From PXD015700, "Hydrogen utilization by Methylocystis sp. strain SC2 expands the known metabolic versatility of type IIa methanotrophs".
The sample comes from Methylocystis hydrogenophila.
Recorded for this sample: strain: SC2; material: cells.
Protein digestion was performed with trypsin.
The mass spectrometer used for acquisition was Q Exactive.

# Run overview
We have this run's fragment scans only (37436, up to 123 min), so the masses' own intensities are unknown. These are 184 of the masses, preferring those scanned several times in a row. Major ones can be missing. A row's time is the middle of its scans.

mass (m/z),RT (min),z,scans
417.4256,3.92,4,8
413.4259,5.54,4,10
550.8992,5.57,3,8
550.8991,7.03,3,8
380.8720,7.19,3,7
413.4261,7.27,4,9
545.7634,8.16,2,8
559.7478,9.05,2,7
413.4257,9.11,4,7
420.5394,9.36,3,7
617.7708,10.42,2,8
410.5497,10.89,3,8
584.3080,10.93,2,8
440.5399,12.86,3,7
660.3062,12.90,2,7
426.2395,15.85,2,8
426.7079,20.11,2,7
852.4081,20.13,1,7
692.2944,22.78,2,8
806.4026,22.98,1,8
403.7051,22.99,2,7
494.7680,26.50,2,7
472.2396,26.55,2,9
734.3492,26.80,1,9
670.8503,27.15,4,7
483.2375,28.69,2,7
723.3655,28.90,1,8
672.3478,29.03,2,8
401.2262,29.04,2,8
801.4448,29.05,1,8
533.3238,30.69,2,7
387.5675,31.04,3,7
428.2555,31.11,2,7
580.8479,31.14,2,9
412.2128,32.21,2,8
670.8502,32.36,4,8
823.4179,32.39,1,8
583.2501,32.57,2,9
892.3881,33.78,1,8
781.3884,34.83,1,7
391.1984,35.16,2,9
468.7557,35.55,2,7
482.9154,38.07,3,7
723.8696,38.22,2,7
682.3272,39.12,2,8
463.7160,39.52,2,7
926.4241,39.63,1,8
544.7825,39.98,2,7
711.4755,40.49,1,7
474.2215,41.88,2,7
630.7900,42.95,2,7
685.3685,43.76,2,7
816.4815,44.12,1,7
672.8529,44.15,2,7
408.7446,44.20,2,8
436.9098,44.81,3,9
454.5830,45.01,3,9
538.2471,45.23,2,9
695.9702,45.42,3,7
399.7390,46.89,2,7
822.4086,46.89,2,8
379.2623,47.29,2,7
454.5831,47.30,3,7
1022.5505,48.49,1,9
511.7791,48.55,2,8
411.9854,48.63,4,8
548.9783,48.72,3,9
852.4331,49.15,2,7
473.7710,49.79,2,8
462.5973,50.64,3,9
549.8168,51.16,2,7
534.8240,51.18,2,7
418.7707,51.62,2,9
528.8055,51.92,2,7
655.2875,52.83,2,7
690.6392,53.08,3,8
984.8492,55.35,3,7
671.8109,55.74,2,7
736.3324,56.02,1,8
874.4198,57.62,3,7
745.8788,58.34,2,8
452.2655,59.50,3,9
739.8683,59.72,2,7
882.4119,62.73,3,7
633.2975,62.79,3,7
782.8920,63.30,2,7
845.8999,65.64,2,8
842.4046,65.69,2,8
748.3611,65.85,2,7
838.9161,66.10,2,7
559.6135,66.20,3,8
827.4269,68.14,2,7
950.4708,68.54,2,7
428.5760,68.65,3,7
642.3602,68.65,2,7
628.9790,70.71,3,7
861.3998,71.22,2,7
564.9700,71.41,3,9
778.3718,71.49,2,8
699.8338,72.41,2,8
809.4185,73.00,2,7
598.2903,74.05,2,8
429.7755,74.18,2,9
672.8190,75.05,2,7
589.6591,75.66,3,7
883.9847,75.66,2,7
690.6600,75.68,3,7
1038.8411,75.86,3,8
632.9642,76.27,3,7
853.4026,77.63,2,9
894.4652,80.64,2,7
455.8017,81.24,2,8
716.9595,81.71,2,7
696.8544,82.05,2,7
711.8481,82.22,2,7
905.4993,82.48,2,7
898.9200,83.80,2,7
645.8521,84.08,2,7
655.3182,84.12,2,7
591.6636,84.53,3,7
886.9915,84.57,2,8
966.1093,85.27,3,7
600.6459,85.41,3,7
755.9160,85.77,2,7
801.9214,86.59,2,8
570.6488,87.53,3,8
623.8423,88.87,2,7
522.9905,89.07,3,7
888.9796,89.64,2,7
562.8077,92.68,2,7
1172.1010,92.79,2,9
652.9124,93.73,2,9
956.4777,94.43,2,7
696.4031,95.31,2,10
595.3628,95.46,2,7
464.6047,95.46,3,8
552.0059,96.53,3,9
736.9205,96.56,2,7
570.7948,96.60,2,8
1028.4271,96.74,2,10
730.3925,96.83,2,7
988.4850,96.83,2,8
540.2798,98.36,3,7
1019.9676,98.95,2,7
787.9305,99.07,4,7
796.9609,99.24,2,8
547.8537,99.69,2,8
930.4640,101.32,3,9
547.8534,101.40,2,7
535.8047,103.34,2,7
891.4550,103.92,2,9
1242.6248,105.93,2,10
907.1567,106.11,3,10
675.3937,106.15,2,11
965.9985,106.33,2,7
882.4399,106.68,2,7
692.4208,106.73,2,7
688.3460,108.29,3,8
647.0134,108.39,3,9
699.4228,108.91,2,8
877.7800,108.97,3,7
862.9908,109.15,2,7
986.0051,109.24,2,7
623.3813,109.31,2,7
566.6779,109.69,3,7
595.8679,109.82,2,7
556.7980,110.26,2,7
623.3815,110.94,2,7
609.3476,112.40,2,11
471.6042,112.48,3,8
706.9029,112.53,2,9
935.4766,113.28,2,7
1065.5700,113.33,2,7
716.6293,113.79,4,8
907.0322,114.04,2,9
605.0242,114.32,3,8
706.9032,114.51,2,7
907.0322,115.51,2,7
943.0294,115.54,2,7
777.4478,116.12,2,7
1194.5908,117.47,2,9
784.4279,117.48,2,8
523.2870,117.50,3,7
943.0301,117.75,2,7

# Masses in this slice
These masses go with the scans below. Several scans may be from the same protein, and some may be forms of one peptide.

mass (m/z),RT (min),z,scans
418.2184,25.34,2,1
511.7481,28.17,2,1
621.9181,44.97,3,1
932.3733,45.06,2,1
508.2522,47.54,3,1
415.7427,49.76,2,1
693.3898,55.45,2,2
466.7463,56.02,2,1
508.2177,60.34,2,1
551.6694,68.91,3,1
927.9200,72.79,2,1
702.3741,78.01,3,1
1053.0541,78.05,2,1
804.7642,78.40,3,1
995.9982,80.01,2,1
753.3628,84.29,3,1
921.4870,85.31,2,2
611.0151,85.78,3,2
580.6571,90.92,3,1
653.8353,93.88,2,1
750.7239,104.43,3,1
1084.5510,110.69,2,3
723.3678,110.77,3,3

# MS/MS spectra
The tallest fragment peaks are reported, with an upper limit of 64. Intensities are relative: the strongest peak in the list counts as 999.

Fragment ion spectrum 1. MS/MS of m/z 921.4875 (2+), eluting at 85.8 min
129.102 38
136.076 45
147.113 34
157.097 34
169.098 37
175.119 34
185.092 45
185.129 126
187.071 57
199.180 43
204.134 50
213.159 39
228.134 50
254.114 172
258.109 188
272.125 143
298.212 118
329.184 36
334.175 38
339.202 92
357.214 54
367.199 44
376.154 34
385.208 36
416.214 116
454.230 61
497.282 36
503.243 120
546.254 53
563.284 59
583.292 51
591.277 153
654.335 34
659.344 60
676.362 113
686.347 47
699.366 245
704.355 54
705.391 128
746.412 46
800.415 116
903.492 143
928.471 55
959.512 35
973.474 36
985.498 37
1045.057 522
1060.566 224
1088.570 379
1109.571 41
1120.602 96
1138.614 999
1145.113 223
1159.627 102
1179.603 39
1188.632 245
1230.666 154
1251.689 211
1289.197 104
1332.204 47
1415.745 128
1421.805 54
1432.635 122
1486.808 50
Explained peaks: y1 147.11, y2 204.13, y4 416.21, y5 503.24, y7 699.37, y8 800.42, y9 928.47, y11 1138.61, y12 1251.69, y14 1421.81, b2 187.07, b3 258.11, b6 591.28, b7 704.36, y1-18 129.10, y11-18 1120.60, b7-18 686.35, a6 563.28, a7 676.36, int. YGL 334.18, int. PIQ 339.20, int. TPVS 385.21, imm(Y) 136.08
Candidate: GEAYGLLPIQTPVSPDGK (prob. 99%)

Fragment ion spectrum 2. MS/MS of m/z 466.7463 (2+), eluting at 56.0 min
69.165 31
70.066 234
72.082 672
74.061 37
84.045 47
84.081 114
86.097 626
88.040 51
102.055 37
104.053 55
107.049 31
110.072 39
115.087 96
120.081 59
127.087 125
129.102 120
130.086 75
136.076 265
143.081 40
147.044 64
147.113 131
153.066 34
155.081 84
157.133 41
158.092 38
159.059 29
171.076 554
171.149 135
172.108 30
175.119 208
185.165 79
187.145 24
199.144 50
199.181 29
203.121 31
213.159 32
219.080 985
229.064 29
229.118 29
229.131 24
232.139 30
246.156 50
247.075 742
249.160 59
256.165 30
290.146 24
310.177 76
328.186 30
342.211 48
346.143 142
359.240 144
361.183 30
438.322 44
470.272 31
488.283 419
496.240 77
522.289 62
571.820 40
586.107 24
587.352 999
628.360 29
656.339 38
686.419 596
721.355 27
Explained peaks: y1 175.12, y2 246.16, y3 359.24, y4 488.28, y5 587.35, y6 686.42, b2 247.08, b3 346.14, y1-17 158.09, y2-17 229.13, y3-17 342.21, y4-18 470.27, b2-18 229.06, a1 88.04, a2 219.08, int. VV-28 171.15, int. VV 199.14, int. VE 229.12, int. VVE-18 310.18, int. VVE 328.19, imm(V) 72.08, imm(E-18) 84.05, imm(L/I) 86.10, imm(E) 102.06, imm(M) 104.05
Candidate: DMVVELAR (prob. 99%)

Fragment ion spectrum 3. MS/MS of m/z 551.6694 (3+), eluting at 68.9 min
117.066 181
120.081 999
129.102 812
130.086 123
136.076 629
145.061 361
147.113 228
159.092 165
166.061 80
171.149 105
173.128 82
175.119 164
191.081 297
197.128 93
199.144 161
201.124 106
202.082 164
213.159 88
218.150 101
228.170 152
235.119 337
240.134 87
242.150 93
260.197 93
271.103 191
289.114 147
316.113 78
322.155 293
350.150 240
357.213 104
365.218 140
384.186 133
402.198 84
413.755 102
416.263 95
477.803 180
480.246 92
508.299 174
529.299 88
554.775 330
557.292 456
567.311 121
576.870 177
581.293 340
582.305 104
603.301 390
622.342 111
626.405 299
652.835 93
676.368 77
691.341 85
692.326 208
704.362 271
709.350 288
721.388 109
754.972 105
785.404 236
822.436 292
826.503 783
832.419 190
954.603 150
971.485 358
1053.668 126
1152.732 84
Explained peaks: y1 147.11, y2 260.20, y8 826.50, y8^2 413.76, y9 954.60, y9^2 477.80, y10 1053.67, y11 1152.73, y11^2 576.87, y12^2 626.41, y15^2 754.97, b2 145.06, b3 202.08, b4 289.11, b5 402.20, y1-18 129.10, y1-17 130.09, b4-18 271.10, b5-18 384.19, a2 117.07, int. GSLV 357.21, int. PGEAVL 567.31
Candidate: SGGSLVVVKPGEAVLIK (prob. 99%)

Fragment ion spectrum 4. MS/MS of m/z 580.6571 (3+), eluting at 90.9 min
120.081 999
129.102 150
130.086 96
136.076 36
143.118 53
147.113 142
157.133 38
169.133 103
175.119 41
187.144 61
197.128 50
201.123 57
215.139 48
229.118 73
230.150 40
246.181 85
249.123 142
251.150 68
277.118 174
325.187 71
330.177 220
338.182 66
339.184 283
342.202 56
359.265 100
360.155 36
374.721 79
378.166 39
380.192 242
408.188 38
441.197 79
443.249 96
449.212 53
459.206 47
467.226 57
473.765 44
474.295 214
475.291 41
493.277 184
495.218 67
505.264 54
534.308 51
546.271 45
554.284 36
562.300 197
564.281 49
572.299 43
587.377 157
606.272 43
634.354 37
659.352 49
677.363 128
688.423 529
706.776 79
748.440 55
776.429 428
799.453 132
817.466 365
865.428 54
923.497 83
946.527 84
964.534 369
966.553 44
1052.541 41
Explained peaks: y1 147.11, y2 246.18, y3 359.27, y4 474.30, y5 587.38, y6 688.42, y7 817.47, y8 964.53, b3 380.19, b4 493.28, b6 677.36, b6^2 339.18, b7 776.43, b8 923.50, b9 1052.54, y1-18 129.10, y1-17 130.09, y7-18 799.45, y8-18 946.53, y8-18^2 473.77, b5-18 562.30, b6-18 659.35, b6-18^2 330.18, a2 215.14, a7 748.44, int. PV-28 169.13, int. PV 197.13, int. LS 201.12, int. ID 229.12, int. FE-28 249.12, int. HL 251.15, int. FE 277.12, int. HLS 338.18, int. IDL 342.20, int. FET-18 360.16, int. FET 378.17, int. TIDL 443.25, int. ETID 459.21, int. EHLS 467.23, imm(F) 120.08
Candidate: IEHLSPVFETIDLVK (prob. 99%)

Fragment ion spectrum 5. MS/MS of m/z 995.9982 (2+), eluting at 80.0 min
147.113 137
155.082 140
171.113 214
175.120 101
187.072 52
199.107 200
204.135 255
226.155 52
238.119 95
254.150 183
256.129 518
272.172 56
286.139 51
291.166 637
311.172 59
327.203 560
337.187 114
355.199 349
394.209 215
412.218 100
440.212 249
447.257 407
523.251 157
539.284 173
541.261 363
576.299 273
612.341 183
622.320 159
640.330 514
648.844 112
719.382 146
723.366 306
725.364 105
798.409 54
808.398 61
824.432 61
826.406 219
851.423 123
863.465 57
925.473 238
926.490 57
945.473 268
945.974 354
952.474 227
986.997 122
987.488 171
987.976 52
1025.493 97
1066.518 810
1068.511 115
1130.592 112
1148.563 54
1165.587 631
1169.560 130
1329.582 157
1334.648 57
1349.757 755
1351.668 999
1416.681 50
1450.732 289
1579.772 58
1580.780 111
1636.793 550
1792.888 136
Explained peaks: y1 147.11, y2 204.14, y3 291.17, y5 447.26, y6 576.30, y7 723.37, y8 851.42, y9 952.47, y10 1066.52, y11 1165.59, y12 1351.67, y13 1450.73, y14 1579.77, y15 1636.79, y17 1792.89, y18^2 945.47, b2 199.11, b3 256.13, b4 355.20, b5 412.22, b6 541.26, b7 640.33, b8 826.41, b9 925.47, y11-17 1148.56, y12-17 1334.65, b3-18 238.12, b4-18 337.19, b5-18 394.21, b6-18 523.25, b7-18 622.32, b8-18 808.40, a2 171.11, a4 327.20, a8 798.41, precursor-18^2 987.00, precursor-17^2 987.49, int. PG 155.08, int. GE 187.07, int. PGV 254.15, int. VGE 286.14, int. PGVG 311.17, int. PGVGE 440.21, int. PGVGEV 539.28, y18^2 iso1 945.97
Candidate: TPGVGEVWVNTQFEGVSGK (prob. 99%)

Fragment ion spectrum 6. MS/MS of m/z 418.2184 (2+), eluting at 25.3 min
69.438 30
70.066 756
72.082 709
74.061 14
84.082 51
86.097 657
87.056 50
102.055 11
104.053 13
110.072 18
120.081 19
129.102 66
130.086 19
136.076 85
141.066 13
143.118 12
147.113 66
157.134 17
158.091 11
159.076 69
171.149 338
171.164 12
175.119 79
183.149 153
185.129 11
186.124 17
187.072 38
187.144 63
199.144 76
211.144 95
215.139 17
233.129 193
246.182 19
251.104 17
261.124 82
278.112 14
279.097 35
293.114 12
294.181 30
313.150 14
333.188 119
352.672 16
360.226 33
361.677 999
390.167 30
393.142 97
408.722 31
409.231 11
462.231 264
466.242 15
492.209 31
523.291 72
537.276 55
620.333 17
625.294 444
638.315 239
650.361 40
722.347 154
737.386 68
Explained peaks: y1 175.12, y3 333.19, y4 462.23, y5 625.29, y5^2 313.15, y6 722.35, y6^2 361.68, b2 211.14, y1-17 158.09, y6-18^2 352.67, a2 183.15, int. AS-18 141.07, int. AS 159.08, int. PY-28 233.13, int. PY 261.12, int. YE 293.11, int. PYE 390.17, imm(P) 70.07, imm(L/I) 86.10, imm(E) 102.06, imm(Y) 136.08
Candidate: LPYEASR (prob. 95%)
Probable second peptide in the scan: VVDYNVK (2+), giving y1 147.11, b2 199.14, y2 246.18, y3 360.23, y4 523.29, y5 638.32, y6 737.39

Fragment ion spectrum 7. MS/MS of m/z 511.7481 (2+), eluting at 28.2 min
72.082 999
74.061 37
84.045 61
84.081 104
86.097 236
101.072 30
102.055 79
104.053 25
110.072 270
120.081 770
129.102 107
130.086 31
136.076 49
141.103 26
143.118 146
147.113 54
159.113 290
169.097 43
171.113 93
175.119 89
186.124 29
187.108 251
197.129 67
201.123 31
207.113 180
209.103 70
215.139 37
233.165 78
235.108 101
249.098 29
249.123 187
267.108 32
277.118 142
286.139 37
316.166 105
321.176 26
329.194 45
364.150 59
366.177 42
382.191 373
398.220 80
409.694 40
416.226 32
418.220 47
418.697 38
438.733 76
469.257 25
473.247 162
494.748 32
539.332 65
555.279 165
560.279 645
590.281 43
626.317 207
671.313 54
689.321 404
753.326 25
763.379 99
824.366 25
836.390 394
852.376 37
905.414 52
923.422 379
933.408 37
Explained peaks: y1 175.12, y3 329.19, y4 416.23, y5 473.25, y6 560.28, y7 689.32, y8 836.39, y8^2 418.70, y9 923.42, b2 187.11, y7-18 671.31, y8-18^2 409.69, y9-18 905.41, b2-18 169.10, b3-18 316.17, a2 159.11, int. SF-28 207.11, int. SF 235.11, int. FE-28 249.12, int. FE 277.12, int. SFE 364.15, imm(V) 72.08, imm(E-18) 84.05, imm(E) 102.06, imm(F) 120.08
Candidate: VSFESGSGPR (prob. 99%)

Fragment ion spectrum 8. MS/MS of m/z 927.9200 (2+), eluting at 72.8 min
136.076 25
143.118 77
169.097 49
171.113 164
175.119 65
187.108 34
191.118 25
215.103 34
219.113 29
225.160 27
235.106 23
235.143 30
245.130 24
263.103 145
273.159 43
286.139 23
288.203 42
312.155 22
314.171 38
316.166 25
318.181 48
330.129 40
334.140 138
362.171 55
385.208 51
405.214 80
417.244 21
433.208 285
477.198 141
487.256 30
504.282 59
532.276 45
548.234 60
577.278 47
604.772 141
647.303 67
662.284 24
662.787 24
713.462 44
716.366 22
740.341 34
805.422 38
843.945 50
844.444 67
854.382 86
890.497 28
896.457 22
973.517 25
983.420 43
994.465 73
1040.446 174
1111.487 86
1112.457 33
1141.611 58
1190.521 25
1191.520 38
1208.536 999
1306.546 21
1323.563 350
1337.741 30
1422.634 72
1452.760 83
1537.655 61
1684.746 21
Explained peaks: y1 175.12, y2 288.20, y3 417.24, y4 577.28, y5 740.34, y6 854.38, y7 983.42, y8 1040.45, y9 1111.49, y10 1208.54, y10^2 604.77, y11 1323.56, y11^2 662.28, y12 1422.63, y13 1537.66, b2 171.11, b3 318.18, b4 433.21, b5 532.28, b6 647.30, y10-18 1190.52, y10-17 1191.52, y11-17 1306.55, a2 143.12, a4 405.21, a5 504.28, int. PA 169.10, int. DV-28 187.11, int. AF-28 191.12, int. DV 215.10, int. AF 219.11, int. FD-28 235.11, int. FD 263.10, int. VDP 312.16, int. DVD 330.13, int. AFD 334.14, int. FDV 362.17, int. FDVD 477.20, imm(Y) 136.08, y11^2 iso1 662.79
Candidate: VAFDVDPAGENYC(+57.02)ELR (prob. 99%)

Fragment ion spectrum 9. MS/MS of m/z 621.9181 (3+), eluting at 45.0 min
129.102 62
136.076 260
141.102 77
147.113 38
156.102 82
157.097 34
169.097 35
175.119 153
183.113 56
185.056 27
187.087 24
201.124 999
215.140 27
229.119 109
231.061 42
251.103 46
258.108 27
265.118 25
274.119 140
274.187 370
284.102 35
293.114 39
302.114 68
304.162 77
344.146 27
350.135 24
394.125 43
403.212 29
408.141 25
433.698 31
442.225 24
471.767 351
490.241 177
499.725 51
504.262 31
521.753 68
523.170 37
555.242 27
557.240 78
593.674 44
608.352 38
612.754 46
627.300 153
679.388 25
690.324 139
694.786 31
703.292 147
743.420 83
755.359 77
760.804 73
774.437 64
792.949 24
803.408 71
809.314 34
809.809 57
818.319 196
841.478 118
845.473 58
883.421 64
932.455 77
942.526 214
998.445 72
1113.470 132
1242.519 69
Explained peaks: y1 175.12, y2 304.16, y3 490.24, y4 627.30, y5 755.36, y6 883.42, y7 998.45, y7^2 499.73, y8 1113.47, y8^2 557.24, y9 1242.52, y10^2 703.29, y11^2 760.80, y12^2 818.32, b2 229.12, b3 344.15, y6-17^2 433.70, y9-18^2 612.75, y12-18^2 809.31, y12-17^2 809.81, a2 201.12, int. DD 231.06, int. YE-28 265.12, int. YE 293.11, int. DDY 394.13, int. DYE 408.14, int. DDYE 523.17, imm(Y) 136.08
Candidate: DIDDYEDDQQHWER (prob. 99%)

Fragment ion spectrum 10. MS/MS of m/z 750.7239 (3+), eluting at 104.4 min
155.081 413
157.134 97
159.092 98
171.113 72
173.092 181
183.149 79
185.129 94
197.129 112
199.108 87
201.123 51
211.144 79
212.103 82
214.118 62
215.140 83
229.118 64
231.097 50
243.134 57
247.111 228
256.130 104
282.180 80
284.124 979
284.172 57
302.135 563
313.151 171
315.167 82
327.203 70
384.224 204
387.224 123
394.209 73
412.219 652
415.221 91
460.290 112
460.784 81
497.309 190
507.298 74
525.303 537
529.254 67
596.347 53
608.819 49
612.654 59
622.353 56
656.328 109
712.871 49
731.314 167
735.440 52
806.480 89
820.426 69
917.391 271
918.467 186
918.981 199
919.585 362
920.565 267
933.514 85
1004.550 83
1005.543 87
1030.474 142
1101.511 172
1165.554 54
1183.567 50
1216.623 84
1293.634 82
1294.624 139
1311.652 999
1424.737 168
Explained peaks: y2 284.17, y4 529.25, y6 731.31, y7 917.39, y8 1030.47, y9 1101.51, y11 1311.65, y11^2 656.33, y12 1424.74, y12^2 712.87, y17^2 918.47, b2 173.09, b3 302.14, b4 415.22, y11-18 1293.63, y11-17 1294.62, b2-18 155.08, b3-18 284.12, a4 387.22, int. IA-28 157.13, int. PT-28 171.11, int. IP-28 183.15, int. IA 185.13, int. PT 199.11, int. IP 211.14, int. GGV 214.12, int. EI-28 215.14, int. TE 231.10, int. EI 243.13, int. PTG 256.13, int. PIA 282.18, int. PTGG 313.15, int. TGGV 315.17, int. GGVI 327.20, int. PTGGV 412.22, int. PTGGVI 525.30, imm(W) 159.09
Candidate: ATEIPTGGVIPIAIWSDMNHK (prob. 99%)

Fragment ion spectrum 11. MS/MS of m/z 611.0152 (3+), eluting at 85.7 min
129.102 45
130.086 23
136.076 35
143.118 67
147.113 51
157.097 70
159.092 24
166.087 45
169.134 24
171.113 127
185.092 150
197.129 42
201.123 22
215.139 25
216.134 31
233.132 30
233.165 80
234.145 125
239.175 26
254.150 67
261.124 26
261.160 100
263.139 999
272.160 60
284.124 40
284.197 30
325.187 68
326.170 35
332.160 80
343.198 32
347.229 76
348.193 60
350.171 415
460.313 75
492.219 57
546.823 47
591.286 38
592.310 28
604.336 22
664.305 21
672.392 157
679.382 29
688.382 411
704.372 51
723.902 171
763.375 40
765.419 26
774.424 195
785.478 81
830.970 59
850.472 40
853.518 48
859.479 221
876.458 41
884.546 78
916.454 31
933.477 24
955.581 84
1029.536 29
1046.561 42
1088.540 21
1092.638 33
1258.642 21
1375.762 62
Explained peaks: y1 147.11, y2 234.15, y3 347.23, y4 460.31, y6 672.39, y7 785.48, y8 884.55, y9 955.58, y10 1092.64, y10^2 546.82, y11^2 604.34, y13 1375.76, y13^2 688.38, y14^2 723.90, y15^2 774.42, y16^2 830.97, y17^2 859.48, b2 171.11, b3 284.20, b9 876.46, b11 1046.56, y1-18 129.10, y1-17 130.09, y2-18 216.13, y13-18^2 679.38, y15-18^2 765.42, y17-18^2 850.47, a2 143.12, int. LT-18 197.13, int. LS 201.12, int. LT 215.14, int. GLT-18 254.15, int. GLT 272.16, int. PAD 284.12, int. LPD 326.17, int. GLTA 343.20, int. PADHA 492.22, int. PADHAV 591.29
Candidate: IGLTAPADHAVLPDLLSK (prob. 99%)

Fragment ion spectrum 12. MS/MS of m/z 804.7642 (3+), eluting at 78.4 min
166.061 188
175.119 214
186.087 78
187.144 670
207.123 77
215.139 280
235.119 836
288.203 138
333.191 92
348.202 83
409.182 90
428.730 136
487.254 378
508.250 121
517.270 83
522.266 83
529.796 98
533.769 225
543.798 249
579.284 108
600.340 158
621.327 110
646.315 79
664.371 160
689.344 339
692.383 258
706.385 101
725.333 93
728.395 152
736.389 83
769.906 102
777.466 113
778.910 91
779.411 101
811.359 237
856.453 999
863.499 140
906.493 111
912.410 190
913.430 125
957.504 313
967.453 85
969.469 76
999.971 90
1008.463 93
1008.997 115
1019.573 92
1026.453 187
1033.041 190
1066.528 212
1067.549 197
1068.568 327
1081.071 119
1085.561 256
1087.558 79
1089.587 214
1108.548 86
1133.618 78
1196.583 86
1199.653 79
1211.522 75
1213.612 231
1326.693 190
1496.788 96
Explained peaks: y1 175.12, y4 517.27, y5 646.32, y7 856.45, y7^2 428.73, y8 957.50, y9 1085.56, y10 1213.61, y11 1326.69, y13 1496.79, y18^2 1033.04, y19^2 1089.59, b2 235.12, b3 348.20, b7 779.41, b9^2 487.25, b10^2 543.80, b11 1199.65, b11^2 600.34, b12^2 664.37, b13^2 728.40, b14^2 778.91, y9-18 1067.55, y10-17 1196.58, y19-17^2 1081.07, b10-18 1068.57, b14-18^2 769.91, a2 207.12
Candidate: PHIFNLGHGILQQTPIENVER (prob. 99%)

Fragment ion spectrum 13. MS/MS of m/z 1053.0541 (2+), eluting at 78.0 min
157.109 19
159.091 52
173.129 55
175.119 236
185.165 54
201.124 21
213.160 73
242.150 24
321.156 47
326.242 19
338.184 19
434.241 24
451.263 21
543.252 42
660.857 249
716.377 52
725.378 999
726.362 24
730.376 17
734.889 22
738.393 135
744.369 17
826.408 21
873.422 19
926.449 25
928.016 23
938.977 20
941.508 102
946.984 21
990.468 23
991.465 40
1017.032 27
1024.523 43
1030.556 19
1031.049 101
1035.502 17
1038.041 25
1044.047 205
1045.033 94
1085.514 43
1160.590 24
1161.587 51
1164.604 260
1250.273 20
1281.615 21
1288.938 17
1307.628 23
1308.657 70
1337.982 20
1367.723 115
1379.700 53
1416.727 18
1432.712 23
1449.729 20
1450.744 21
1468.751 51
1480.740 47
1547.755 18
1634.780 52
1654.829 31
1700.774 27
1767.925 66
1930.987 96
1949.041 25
Explained peaks: y1 175.12, y2 338.18, y3 451.26, y5 738.39, y9 1164.60, y10^2 660.86, y11 1449.73, y11^2 725.38, y13^2 826.41, y15^2 946.98, b2 213.16, b3 326.24, b8 941.51, b12 1367.72, b13 1468.75, b13^2 734.89, b14 1654.83, b15 1767.93, b16 1930.99, y1-18 157.11, y2-17 321.16, y3-17 434.24, y11-17 1432.71, y11-18^2 716.38, y12-17 1547.76, y13-17 1634.78, b13-18 1450.74, b13-17^2 726.36, a2 185.17, precursor-18^2 1044.05, int. IS-28 173.13, int. IS 201.12, int. LQ 242.15, imm(W) 159.09
Candidate: LVLQSDERPISETWLYR (prob. 99%)

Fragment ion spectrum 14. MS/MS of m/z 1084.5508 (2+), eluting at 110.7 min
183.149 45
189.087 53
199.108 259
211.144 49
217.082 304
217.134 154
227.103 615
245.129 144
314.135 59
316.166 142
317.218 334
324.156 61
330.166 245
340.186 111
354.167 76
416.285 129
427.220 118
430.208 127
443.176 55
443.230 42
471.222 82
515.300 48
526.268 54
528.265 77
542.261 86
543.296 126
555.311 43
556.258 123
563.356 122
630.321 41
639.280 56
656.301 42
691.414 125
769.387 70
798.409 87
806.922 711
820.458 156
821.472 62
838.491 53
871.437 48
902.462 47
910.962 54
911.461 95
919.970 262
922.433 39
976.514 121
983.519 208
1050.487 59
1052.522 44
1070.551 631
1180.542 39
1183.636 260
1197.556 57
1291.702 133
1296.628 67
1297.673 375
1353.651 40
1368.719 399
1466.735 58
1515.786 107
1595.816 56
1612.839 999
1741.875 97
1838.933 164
Explained peaks: y3 317.22, y4 416.29, y5 563.36, y6 691.41, y7 820.46, y8 983.52, y9 1070.55, y10 1183.64, y11 1297.67, y12 1368.72, y13 1515.79, y14 1612.84, y14^2 806.92, y15 1741.88, y16 1838.93, y16^2 919.97, y17^2 976.51, b2 217.08, b3 330.17, b4 427.22, b5 556.26, y14-17 1595.82, y14-17^2 798.41, y16-18^2 910.96, y16-17^2 911.46, a2 189.09, a5 528.27, int. LP-28 183.15, int. PE-28 199.11, int. LP 211.14, int. PF-28 217.13, int. PE 227.10, int. PF 245.13, int. PFA 316.17, int. PEP 324.16, int. LPE 340.19, int. PFAN 430.21, int. PEPF 471.22, int. PEPFA 542.26, int. PFANL 543.30, int. PFANLS 630.32, int. PEPFAN 656.30
Candidate: TDLPEPFANLSYEQFVGIK (prob. 99%)

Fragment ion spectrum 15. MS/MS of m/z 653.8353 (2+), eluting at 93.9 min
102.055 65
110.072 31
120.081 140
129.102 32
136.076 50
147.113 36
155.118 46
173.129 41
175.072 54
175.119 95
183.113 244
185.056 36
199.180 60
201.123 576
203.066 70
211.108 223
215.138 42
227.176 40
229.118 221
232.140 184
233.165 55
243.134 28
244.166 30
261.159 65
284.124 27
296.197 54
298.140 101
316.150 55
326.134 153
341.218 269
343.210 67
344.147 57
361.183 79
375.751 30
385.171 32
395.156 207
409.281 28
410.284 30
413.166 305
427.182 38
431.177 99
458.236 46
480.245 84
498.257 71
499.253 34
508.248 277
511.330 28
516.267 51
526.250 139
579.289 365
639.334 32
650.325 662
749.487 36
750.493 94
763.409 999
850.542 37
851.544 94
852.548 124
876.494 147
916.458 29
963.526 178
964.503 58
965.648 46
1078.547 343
Explained peaks: y1 175.12, y2 232.14, y3 361.18, y4 508.25, y5 579.29, y6 650.33, y7 763.41, y8 876.49, y9 963.53, y10 1078.55, b2 229.12, b3 344.15, b4 431.18, b2-18 211.11, b3-18 326.13, b4-18 413.17, b5-18 526.25, b6-18 639.33, a1 102.06, a2 201.12, a3 316.15, int. DS-28 175.07, int. DS-18 185.06, int. IL-28 199.18, int. DS 203.07, int. IL 227.18, imm(F) 120.08
Candidate: EVDSILAAFEGR (prob. 99%)

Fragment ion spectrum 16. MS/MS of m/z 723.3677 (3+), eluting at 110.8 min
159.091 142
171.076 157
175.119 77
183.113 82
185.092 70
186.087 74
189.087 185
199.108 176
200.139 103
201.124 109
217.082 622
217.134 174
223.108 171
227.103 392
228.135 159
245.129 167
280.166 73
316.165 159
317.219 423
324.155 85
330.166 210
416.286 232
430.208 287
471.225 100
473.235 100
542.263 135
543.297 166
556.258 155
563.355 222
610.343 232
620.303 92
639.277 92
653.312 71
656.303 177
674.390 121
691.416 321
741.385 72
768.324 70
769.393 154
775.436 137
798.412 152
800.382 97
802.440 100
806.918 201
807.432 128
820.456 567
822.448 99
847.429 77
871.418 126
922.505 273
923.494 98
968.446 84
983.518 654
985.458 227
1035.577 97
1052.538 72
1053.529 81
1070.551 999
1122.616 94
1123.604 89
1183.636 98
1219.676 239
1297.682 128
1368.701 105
Same neutral mass as scan 14, in a different charge state and at about the same time. The peaks in common include scan 14's y6, y7, y8, y9, y10, y11, y12 and y14^2.
Explained peaks: y3 317.22, y4 416.29, y5 563.36, y6 691.42, y7 820.46, y8 983.52, y9 1070.55, y10 1183.64, y11 1297.68, y12 1368.70, y14^2 806.92, b2 217.08, b3 330.17, b5 556.26, b6 653.31, b7 800.38, b8 871.42, b9 985.46, y6-17 674.39, y7-18 802.44, y9-18 1052.54, y9-17 1053.53, y14-17^2 798.41, a2 189.09, int. LS-18 183.11, int. AN 186.09, int. PE-28 199.11, int. NL-28 200.14, int. LS 201.12, int. PF-28 217.13, int. PE 227.10, int. NL 228.14, int. PF 245.13, int. PFA 316.17, int. PEP 324.16, int. PFAN 430.21, int. PEPF 471.23, int. PEPFA 542.26, int. PEPFAN 656.30
Candidate: TDLPEPFANLSYEQFVGIK (prob. 99%)

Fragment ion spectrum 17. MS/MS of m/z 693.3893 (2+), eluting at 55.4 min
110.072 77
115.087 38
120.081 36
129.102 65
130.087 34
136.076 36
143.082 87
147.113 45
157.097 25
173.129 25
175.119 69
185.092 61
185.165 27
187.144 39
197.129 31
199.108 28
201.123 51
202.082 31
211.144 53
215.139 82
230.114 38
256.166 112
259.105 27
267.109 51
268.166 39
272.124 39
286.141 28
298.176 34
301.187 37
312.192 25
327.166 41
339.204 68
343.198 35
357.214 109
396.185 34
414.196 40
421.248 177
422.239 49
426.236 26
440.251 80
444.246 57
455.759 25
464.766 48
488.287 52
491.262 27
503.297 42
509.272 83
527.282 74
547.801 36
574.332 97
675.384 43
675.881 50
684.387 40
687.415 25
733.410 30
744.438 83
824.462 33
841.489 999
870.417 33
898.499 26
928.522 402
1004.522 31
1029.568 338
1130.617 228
Explained peaks: y1 175.12, y4 503.30, y5 574.33, y6 687.42, y7 744.44, y8 841.49, y8^2 421.25, y9 928.52, y9^2 464.77, y10 1029.57, y11 1130.62, b2 143.08, b3 256.17, b4 357.21, y8-17 824.46, y9-18^2 455.76, b4-18 339.20, b5-18 440.25, b6-18 527.28, a2 115.09, precursor-18^2 684.39, int. SP-28 157.10, int. SP 185.09, int. LT-28 187.14, int. LT-18 197.13, int. LT 215.14, int. PGL 268.17, int. TSP 286.14, int. GLAT 343.20
Candidate: AALTTSPGLATNIR (prob. 99%)

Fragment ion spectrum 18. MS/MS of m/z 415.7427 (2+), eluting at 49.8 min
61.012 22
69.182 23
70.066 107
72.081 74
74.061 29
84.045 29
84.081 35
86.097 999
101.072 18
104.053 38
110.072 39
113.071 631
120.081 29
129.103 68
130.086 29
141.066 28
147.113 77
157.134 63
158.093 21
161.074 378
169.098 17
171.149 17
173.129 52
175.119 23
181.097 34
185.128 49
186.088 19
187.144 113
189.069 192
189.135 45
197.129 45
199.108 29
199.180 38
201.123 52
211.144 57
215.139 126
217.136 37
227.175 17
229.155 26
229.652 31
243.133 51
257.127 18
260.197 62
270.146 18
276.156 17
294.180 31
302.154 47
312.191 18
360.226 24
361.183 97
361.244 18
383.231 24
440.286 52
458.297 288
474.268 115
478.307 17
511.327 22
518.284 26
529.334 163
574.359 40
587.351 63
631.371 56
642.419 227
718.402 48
Explained peaks: y1 147.11, y2 260.20, y3 361.24, y4 458.30, y4^2 229.65, y5 529.33, y6 642.42, b2 189.07, b3 302.15, y1-18 129.10, y1-17 130.09, y4-18 440.29, y5-18 511.33, a2 161.07, int. LA-28 157.13, int. AP 169.10, int. PT-18 181.10, int. LA 185.13, int. TL-28 187.14, int. TL-18 197.13, int. PT 199.11, int. TL 215.14, int. APT 270.15, int. PTL-18 294.18, int. PTL 312.19, int. LAPT 383.23, imm(P) 70.07, imm(T) 74.06, imm(K-17) 84.08, imm(L/I) 86.10, imm(M) 104.05
Candidate: GMLAPTLK (prob. 99%)

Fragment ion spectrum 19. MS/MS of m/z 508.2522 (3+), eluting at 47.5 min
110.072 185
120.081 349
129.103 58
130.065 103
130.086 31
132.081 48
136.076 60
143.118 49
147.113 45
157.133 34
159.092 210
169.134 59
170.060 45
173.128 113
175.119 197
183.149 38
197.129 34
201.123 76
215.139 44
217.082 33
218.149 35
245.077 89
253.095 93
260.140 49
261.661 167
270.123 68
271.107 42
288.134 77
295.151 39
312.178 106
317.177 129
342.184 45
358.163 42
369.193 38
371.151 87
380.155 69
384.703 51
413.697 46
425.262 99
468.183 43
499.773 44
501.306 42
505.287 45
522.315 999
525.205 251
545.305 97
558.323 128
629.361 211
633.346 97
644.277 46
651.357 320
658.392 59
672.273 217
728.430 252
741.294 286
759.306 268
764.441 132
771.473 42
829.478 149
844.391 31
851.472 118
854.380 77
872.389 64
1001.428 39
Explained peaks: y1 175.12, y2 312.18, y3 425.26, y4 522.32, y4^2 261.66, y5 651.36, y6 764.44, y7 851.47, y8^2 499.77, b2 253.10, b4 468.18, b5 525.21, b6 672.27, b7 759.31, b7^2 380.16, b8 872.39, b9 1001.43, y2-17 295.15, y4-17 505.29, y5-18 633.35, y5-18^2 317.18, b7-18 741.29, b7-18^2 371.15, b8-18 854.38, a6 644.28, a8 844.39, int. SI-28 173.13, int. SI 201.12, imm(H) 110.07, imm(F) 120.08
Candidate: HDNTGFSIEPLHR (prob. 99%)
Probable second peptide in the scan: DELIIEQR (2+), giving b2 245.08, b3 358.16, y4 545.31, y5 658.39, y6 771.47

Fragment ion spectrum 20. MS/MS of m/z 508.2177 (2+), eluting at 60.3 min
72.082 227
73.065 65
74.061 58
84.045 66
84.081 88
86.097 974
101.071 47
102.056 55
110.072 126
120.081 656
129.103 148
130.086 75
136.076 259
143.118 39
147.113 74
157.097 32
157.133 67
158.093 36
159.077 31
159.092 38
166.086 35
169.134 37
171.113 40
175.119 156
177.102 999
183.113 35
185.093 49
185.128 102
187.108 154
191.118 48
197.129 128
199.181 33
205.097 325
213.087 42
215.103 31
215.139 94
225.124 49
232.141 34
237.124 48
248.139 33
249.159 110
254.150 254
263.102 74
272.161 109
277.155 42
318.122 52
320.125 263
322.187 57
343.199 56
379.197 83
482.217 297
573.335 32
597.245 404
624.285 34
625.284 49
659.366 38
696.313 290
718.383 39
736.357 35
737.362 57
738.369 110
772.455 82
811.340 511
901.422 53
Explained peaks: y1 175.12, y3 482.22, y4 597.25, y5 696.31, y6 811.34, b2 205.10, b3 320.13, y1-17 158.09, y2-17 318.12, a2 177.10, int. DV-28 187.11, int. DV 215.10, int. FD 263.10, imm(V) 72.08, imm(F) 120.08
Candidate: GFDVDFC(+57.02)R (prob. 99%)

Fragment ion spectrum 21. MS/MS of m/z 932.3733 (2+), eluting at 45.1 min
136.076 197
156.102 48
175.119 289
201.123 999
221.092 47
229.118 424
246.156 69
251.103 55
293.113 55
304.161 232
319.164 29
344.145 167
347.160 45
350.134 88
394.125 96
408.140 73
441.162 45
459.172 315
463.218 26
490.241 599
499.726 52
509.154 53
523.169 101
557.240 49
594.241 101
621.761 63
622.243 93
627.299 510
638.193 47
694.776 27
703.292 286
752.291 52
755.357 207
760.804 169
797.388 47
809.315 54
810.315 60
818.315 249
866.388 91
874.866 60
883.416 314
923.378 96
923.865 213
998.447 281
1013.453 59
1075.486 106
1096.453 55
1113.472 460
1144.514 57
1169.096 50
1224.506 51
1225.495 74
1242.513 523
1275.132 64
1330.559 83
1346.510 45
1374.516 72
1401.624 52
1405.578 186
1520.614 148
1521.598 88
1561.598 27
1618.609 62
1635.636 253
Same neutral mass as scan 9, at another charge and at about the same time. Shared peaks include scan 9's y7, y7^2, y8, y8^2, y9, y10^2, y11^2 and y12^2.
Explained peaks: y1 175.12, y2 304.16, y3 490.24, y4 627.30, y5 755.36, y6 883.42, y7 998.45, y7^2 499.73, y8 1113.47, y8^2 557.24, y9 1242.51, y9^2 621.76, y10 1405.58, y10^2 703.29, y11 1520.61, y11^2 760.80, y12 1635.64, y12^2 818.32, y13^2 874.87, b2 229.12, b3 344.15, b4 459.17, b11 1374.52, y6-17 866.39, y8-17 1096.45, y9-18 1224.51, y9-17 1225.50, y10-17^2 694.78, y11-17^2 752.29, y12-17 1618.61, y12-18^2 809.32, b4-18 441.16, a2 201.12, a11 1346.51, precursor-18^2 923.38, precursor-17^2 923.87, int. YE 293.11, int. DDY 394.13, int. DYE 408.14, int. DDYE 523.17, imm(Y) 136.08
Candidate: DIDDYEDDQQHWER (prob. 99%)

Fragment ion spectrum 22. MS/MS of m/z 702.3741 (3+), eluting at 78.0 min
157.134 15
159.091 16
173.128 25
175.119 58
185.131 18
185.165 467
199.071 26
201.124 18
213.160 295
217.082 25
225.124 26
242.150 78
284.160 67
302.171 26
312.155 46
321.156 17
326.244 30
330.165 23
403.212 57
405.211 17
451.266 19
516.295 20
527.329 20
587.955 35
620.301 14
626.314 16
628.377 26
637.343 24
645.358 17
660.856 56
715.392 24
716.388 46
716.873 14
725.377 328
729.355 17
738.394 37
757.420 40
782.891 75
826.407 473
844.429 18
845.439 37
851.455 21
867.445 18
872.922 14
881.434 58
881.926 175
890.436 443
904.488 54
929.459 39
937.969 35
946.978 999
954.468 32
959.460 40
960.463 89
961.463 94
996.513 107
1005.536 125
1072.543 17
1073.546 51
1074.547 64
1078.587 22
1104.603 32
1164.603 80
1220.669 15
The same neutral mass as scan 13, at another charge and at about the same time. Shared peaks include scan 13's y1, y3, y5, y9, y10^2, y11^2, y13^2 and y15^2.
Explained peaks: y1 175.12, y3 451.27, y4 637.34, y5 738.39, y7 954.47, y9 1164.60, y10^2 660.86, y11^2 725.38, y12^2 782.89, y13^2 826.41, y14^2 890.44, y15^2 946.98, y16^2 996.51, b2 213.16, b3 326.24, y2-17 321.16, y14-18^2 881.43, y14-17^2 881.93, y15-18^2 937.97, b11-18 1220.67, a2 185.17, int. IS-28 173.13, int. IS 201.12, int. LQ 242.15, imm(W) 159.09
Candidate: LVLQSDERPISETWLYR (prob. 99%)
Probable second peptide in the scan: ESILDEAQLPMR (2+), giving b2 217.08, b3 330.17, y3 403.21, y4 516.30, y6 715.39, y7 844.43, y8 959.46, y9 1072.54

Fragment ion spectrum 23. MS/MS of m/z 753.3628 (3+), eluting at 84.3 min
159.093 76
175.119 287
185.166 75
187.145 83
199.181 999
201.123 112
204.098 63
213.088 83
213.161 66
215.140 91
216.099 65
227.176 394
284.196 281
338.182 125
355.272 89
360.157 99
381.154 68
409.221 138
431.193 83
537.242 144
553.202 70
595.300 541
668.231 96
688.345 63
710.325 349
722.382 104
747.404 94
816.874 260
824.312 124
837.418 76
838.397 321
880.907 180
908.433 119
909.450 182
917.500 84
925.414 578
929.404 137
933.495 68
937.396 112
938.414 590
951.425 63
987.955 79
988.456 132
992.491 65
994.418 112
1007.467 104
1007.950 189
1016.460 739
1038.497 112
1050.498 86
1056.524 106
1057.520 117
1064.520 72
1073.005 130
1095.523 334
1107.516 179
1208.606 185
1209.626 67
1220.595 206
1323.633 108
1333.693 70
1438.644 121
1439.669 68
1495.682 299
Explained peaks: y1 175.12, y2 338.18, y3 409.22, y4 595.30, y5 710.33, y6 838.40, y7 925.41, y8 1038.50, y9 1095.52, y10 1208.61, y11 1323.63, y12 1438.64, y13 1495.68, y14^2 816.87, y16^2 880.91, y17^2 938.41, y18^2 987.96, y19^2 1016.46, y20^2 1073.01, b2 227.18, b3 284.20, b11 1050.50, b13 1220.60, b14 1333.69, y17-18^2 929.40, y19-18^2 1007.47, y19-17^2 1007.95, a2 199.18, int. LS 201.12, int. SQ 216.10, int. DGAH 381.15, imm(W) 159.09, y18^2 iso1 988.46
Candidate: LLGVDGAHGDDLGLSQDWAYR (prob. 99%)

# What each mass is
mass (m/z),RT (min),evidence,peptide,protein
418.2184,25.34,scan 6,LPYEASR,Glucans biosynthesis protein (A0A3G8M6Y4)
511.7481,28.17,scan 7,VSFESGSGPR,hemE
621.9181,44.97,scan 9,DIDDYEDDQQHWER,Glucans biosynthesis protein (A0A3G8M6Y4)
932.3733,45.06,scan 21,DIDDYEDDQQHWER,Glucans biosynthesis protein (A0A3G8M6Y4)
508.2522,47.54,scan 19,HDNTGFSIEPLHR,Glucans biosynthesis protein (A0A3G8M6Y4)
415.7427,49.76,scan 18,GMLAPTLK,Copper oxidase (A0A3G8MDN6)
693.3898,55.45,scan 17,AALTTSPGLATNIR,Glucans biosynthesis protein (A0A3G8M6Y4)
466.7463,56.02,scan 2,DMVVELAR,Glucans biosynthesis protein (A0A3G8M6Y4)
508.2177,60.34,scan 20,GFDVDFC(+57.02)R,Amino acid ABC transporter substrate-binding protein (A0ABX6ECK7)
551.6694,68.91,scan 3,SGGSLVVVKPGEAVLIK,Copper oxidase (A0A3G8MDN6)
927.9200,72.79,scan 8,VAFDVDPAGENYC(+57.02)ELR,Glucans biosynthesis protein (A0A3G8M6Y4)
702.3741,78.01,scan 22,LVLQSDERPISETWLYR,Glucans biosynthesis protein (A0A3G8M6Y4)
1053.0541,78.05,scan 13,LVLQSDERPISETWLYR,Glucans biosynthesis protein (A0A3G8M6Y4)
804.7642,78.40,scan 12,PHIFNLGHGILQQTPIENVER,hemE
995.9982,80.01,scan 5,TPGVGEVWVNTQFEGVSGK,Copper oxidase (A0A3G8MDN6)
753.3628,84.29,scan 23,LLGVDGAHGDDLGLSQDWAYR,Amino acid ABC transporter substrate-binding protein (A0ABX6ECK7)
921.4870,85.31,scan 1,GEAYGLLPIQTPVSPDGK,Copper oxidase (A0A3G8MDN6)
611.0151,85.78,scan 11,IGLTAPADHAVLPDLLSK,Amino acid ABC transporter substrate-binding protein (A0ABX6ECK7)
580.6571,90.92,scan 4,IEHLSPVFETIDLVK,hemE
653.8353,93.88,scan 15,EVDSILAAFEGR,hemE
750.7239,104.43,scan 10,ATEIPTGGVIPIAIWSDMNHK,Copper oxidase (A0A3G8MDN6)
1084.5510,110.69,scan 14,TDLPEPFANLSYEQFVGIK,Glucans biosynthesis protein (A0A3G8M6Y4)
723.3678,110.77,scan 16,TDLPEPFANLSYEQFVGIK,Glucans biosynthesis protein (A0A3G8M6Y4)

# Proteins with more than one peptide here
- Scans 1, 3, 5, 10 and 18: 5 peptides of Copper oxidase (EHO51_20020, A0A3G8MDN6, Methylocystis rosea). These scans cover residues 61-77, 224-242, 391-411, 457-474 and 575-582 of its 607 residues.
- Scans 2, 6, 8, 9, 13, 14, 16, 17, 19, 21 and 22: 8 peptides of Glucans biosynthesis protein (EHO51_09525, A0A3G8M6Y4, Methylocystis rosea). These scans cover residues 46-53, 65-83, 93-105, 126-132, 336-349, 454-467 and 479-511 of its 514 residues.
- Scans 4, 7, 12 and 15: 4 peptides of Uroporphyrinogen decarboxylase (hemE, A0A3G8M798, Methylocystis rosea). These scans cover residues 87-96, 114-128 and 302-334 of its 343 residues.
- Scans 11, 20 and 23: 3 peptides of Amino acid ABC transporter substrate-binding protein (F7D13_00760, A0ABX6ECK7, Methylocystis rosea). These scans cover residues 62-69, 210-227 and 279-299 of its 343 residues.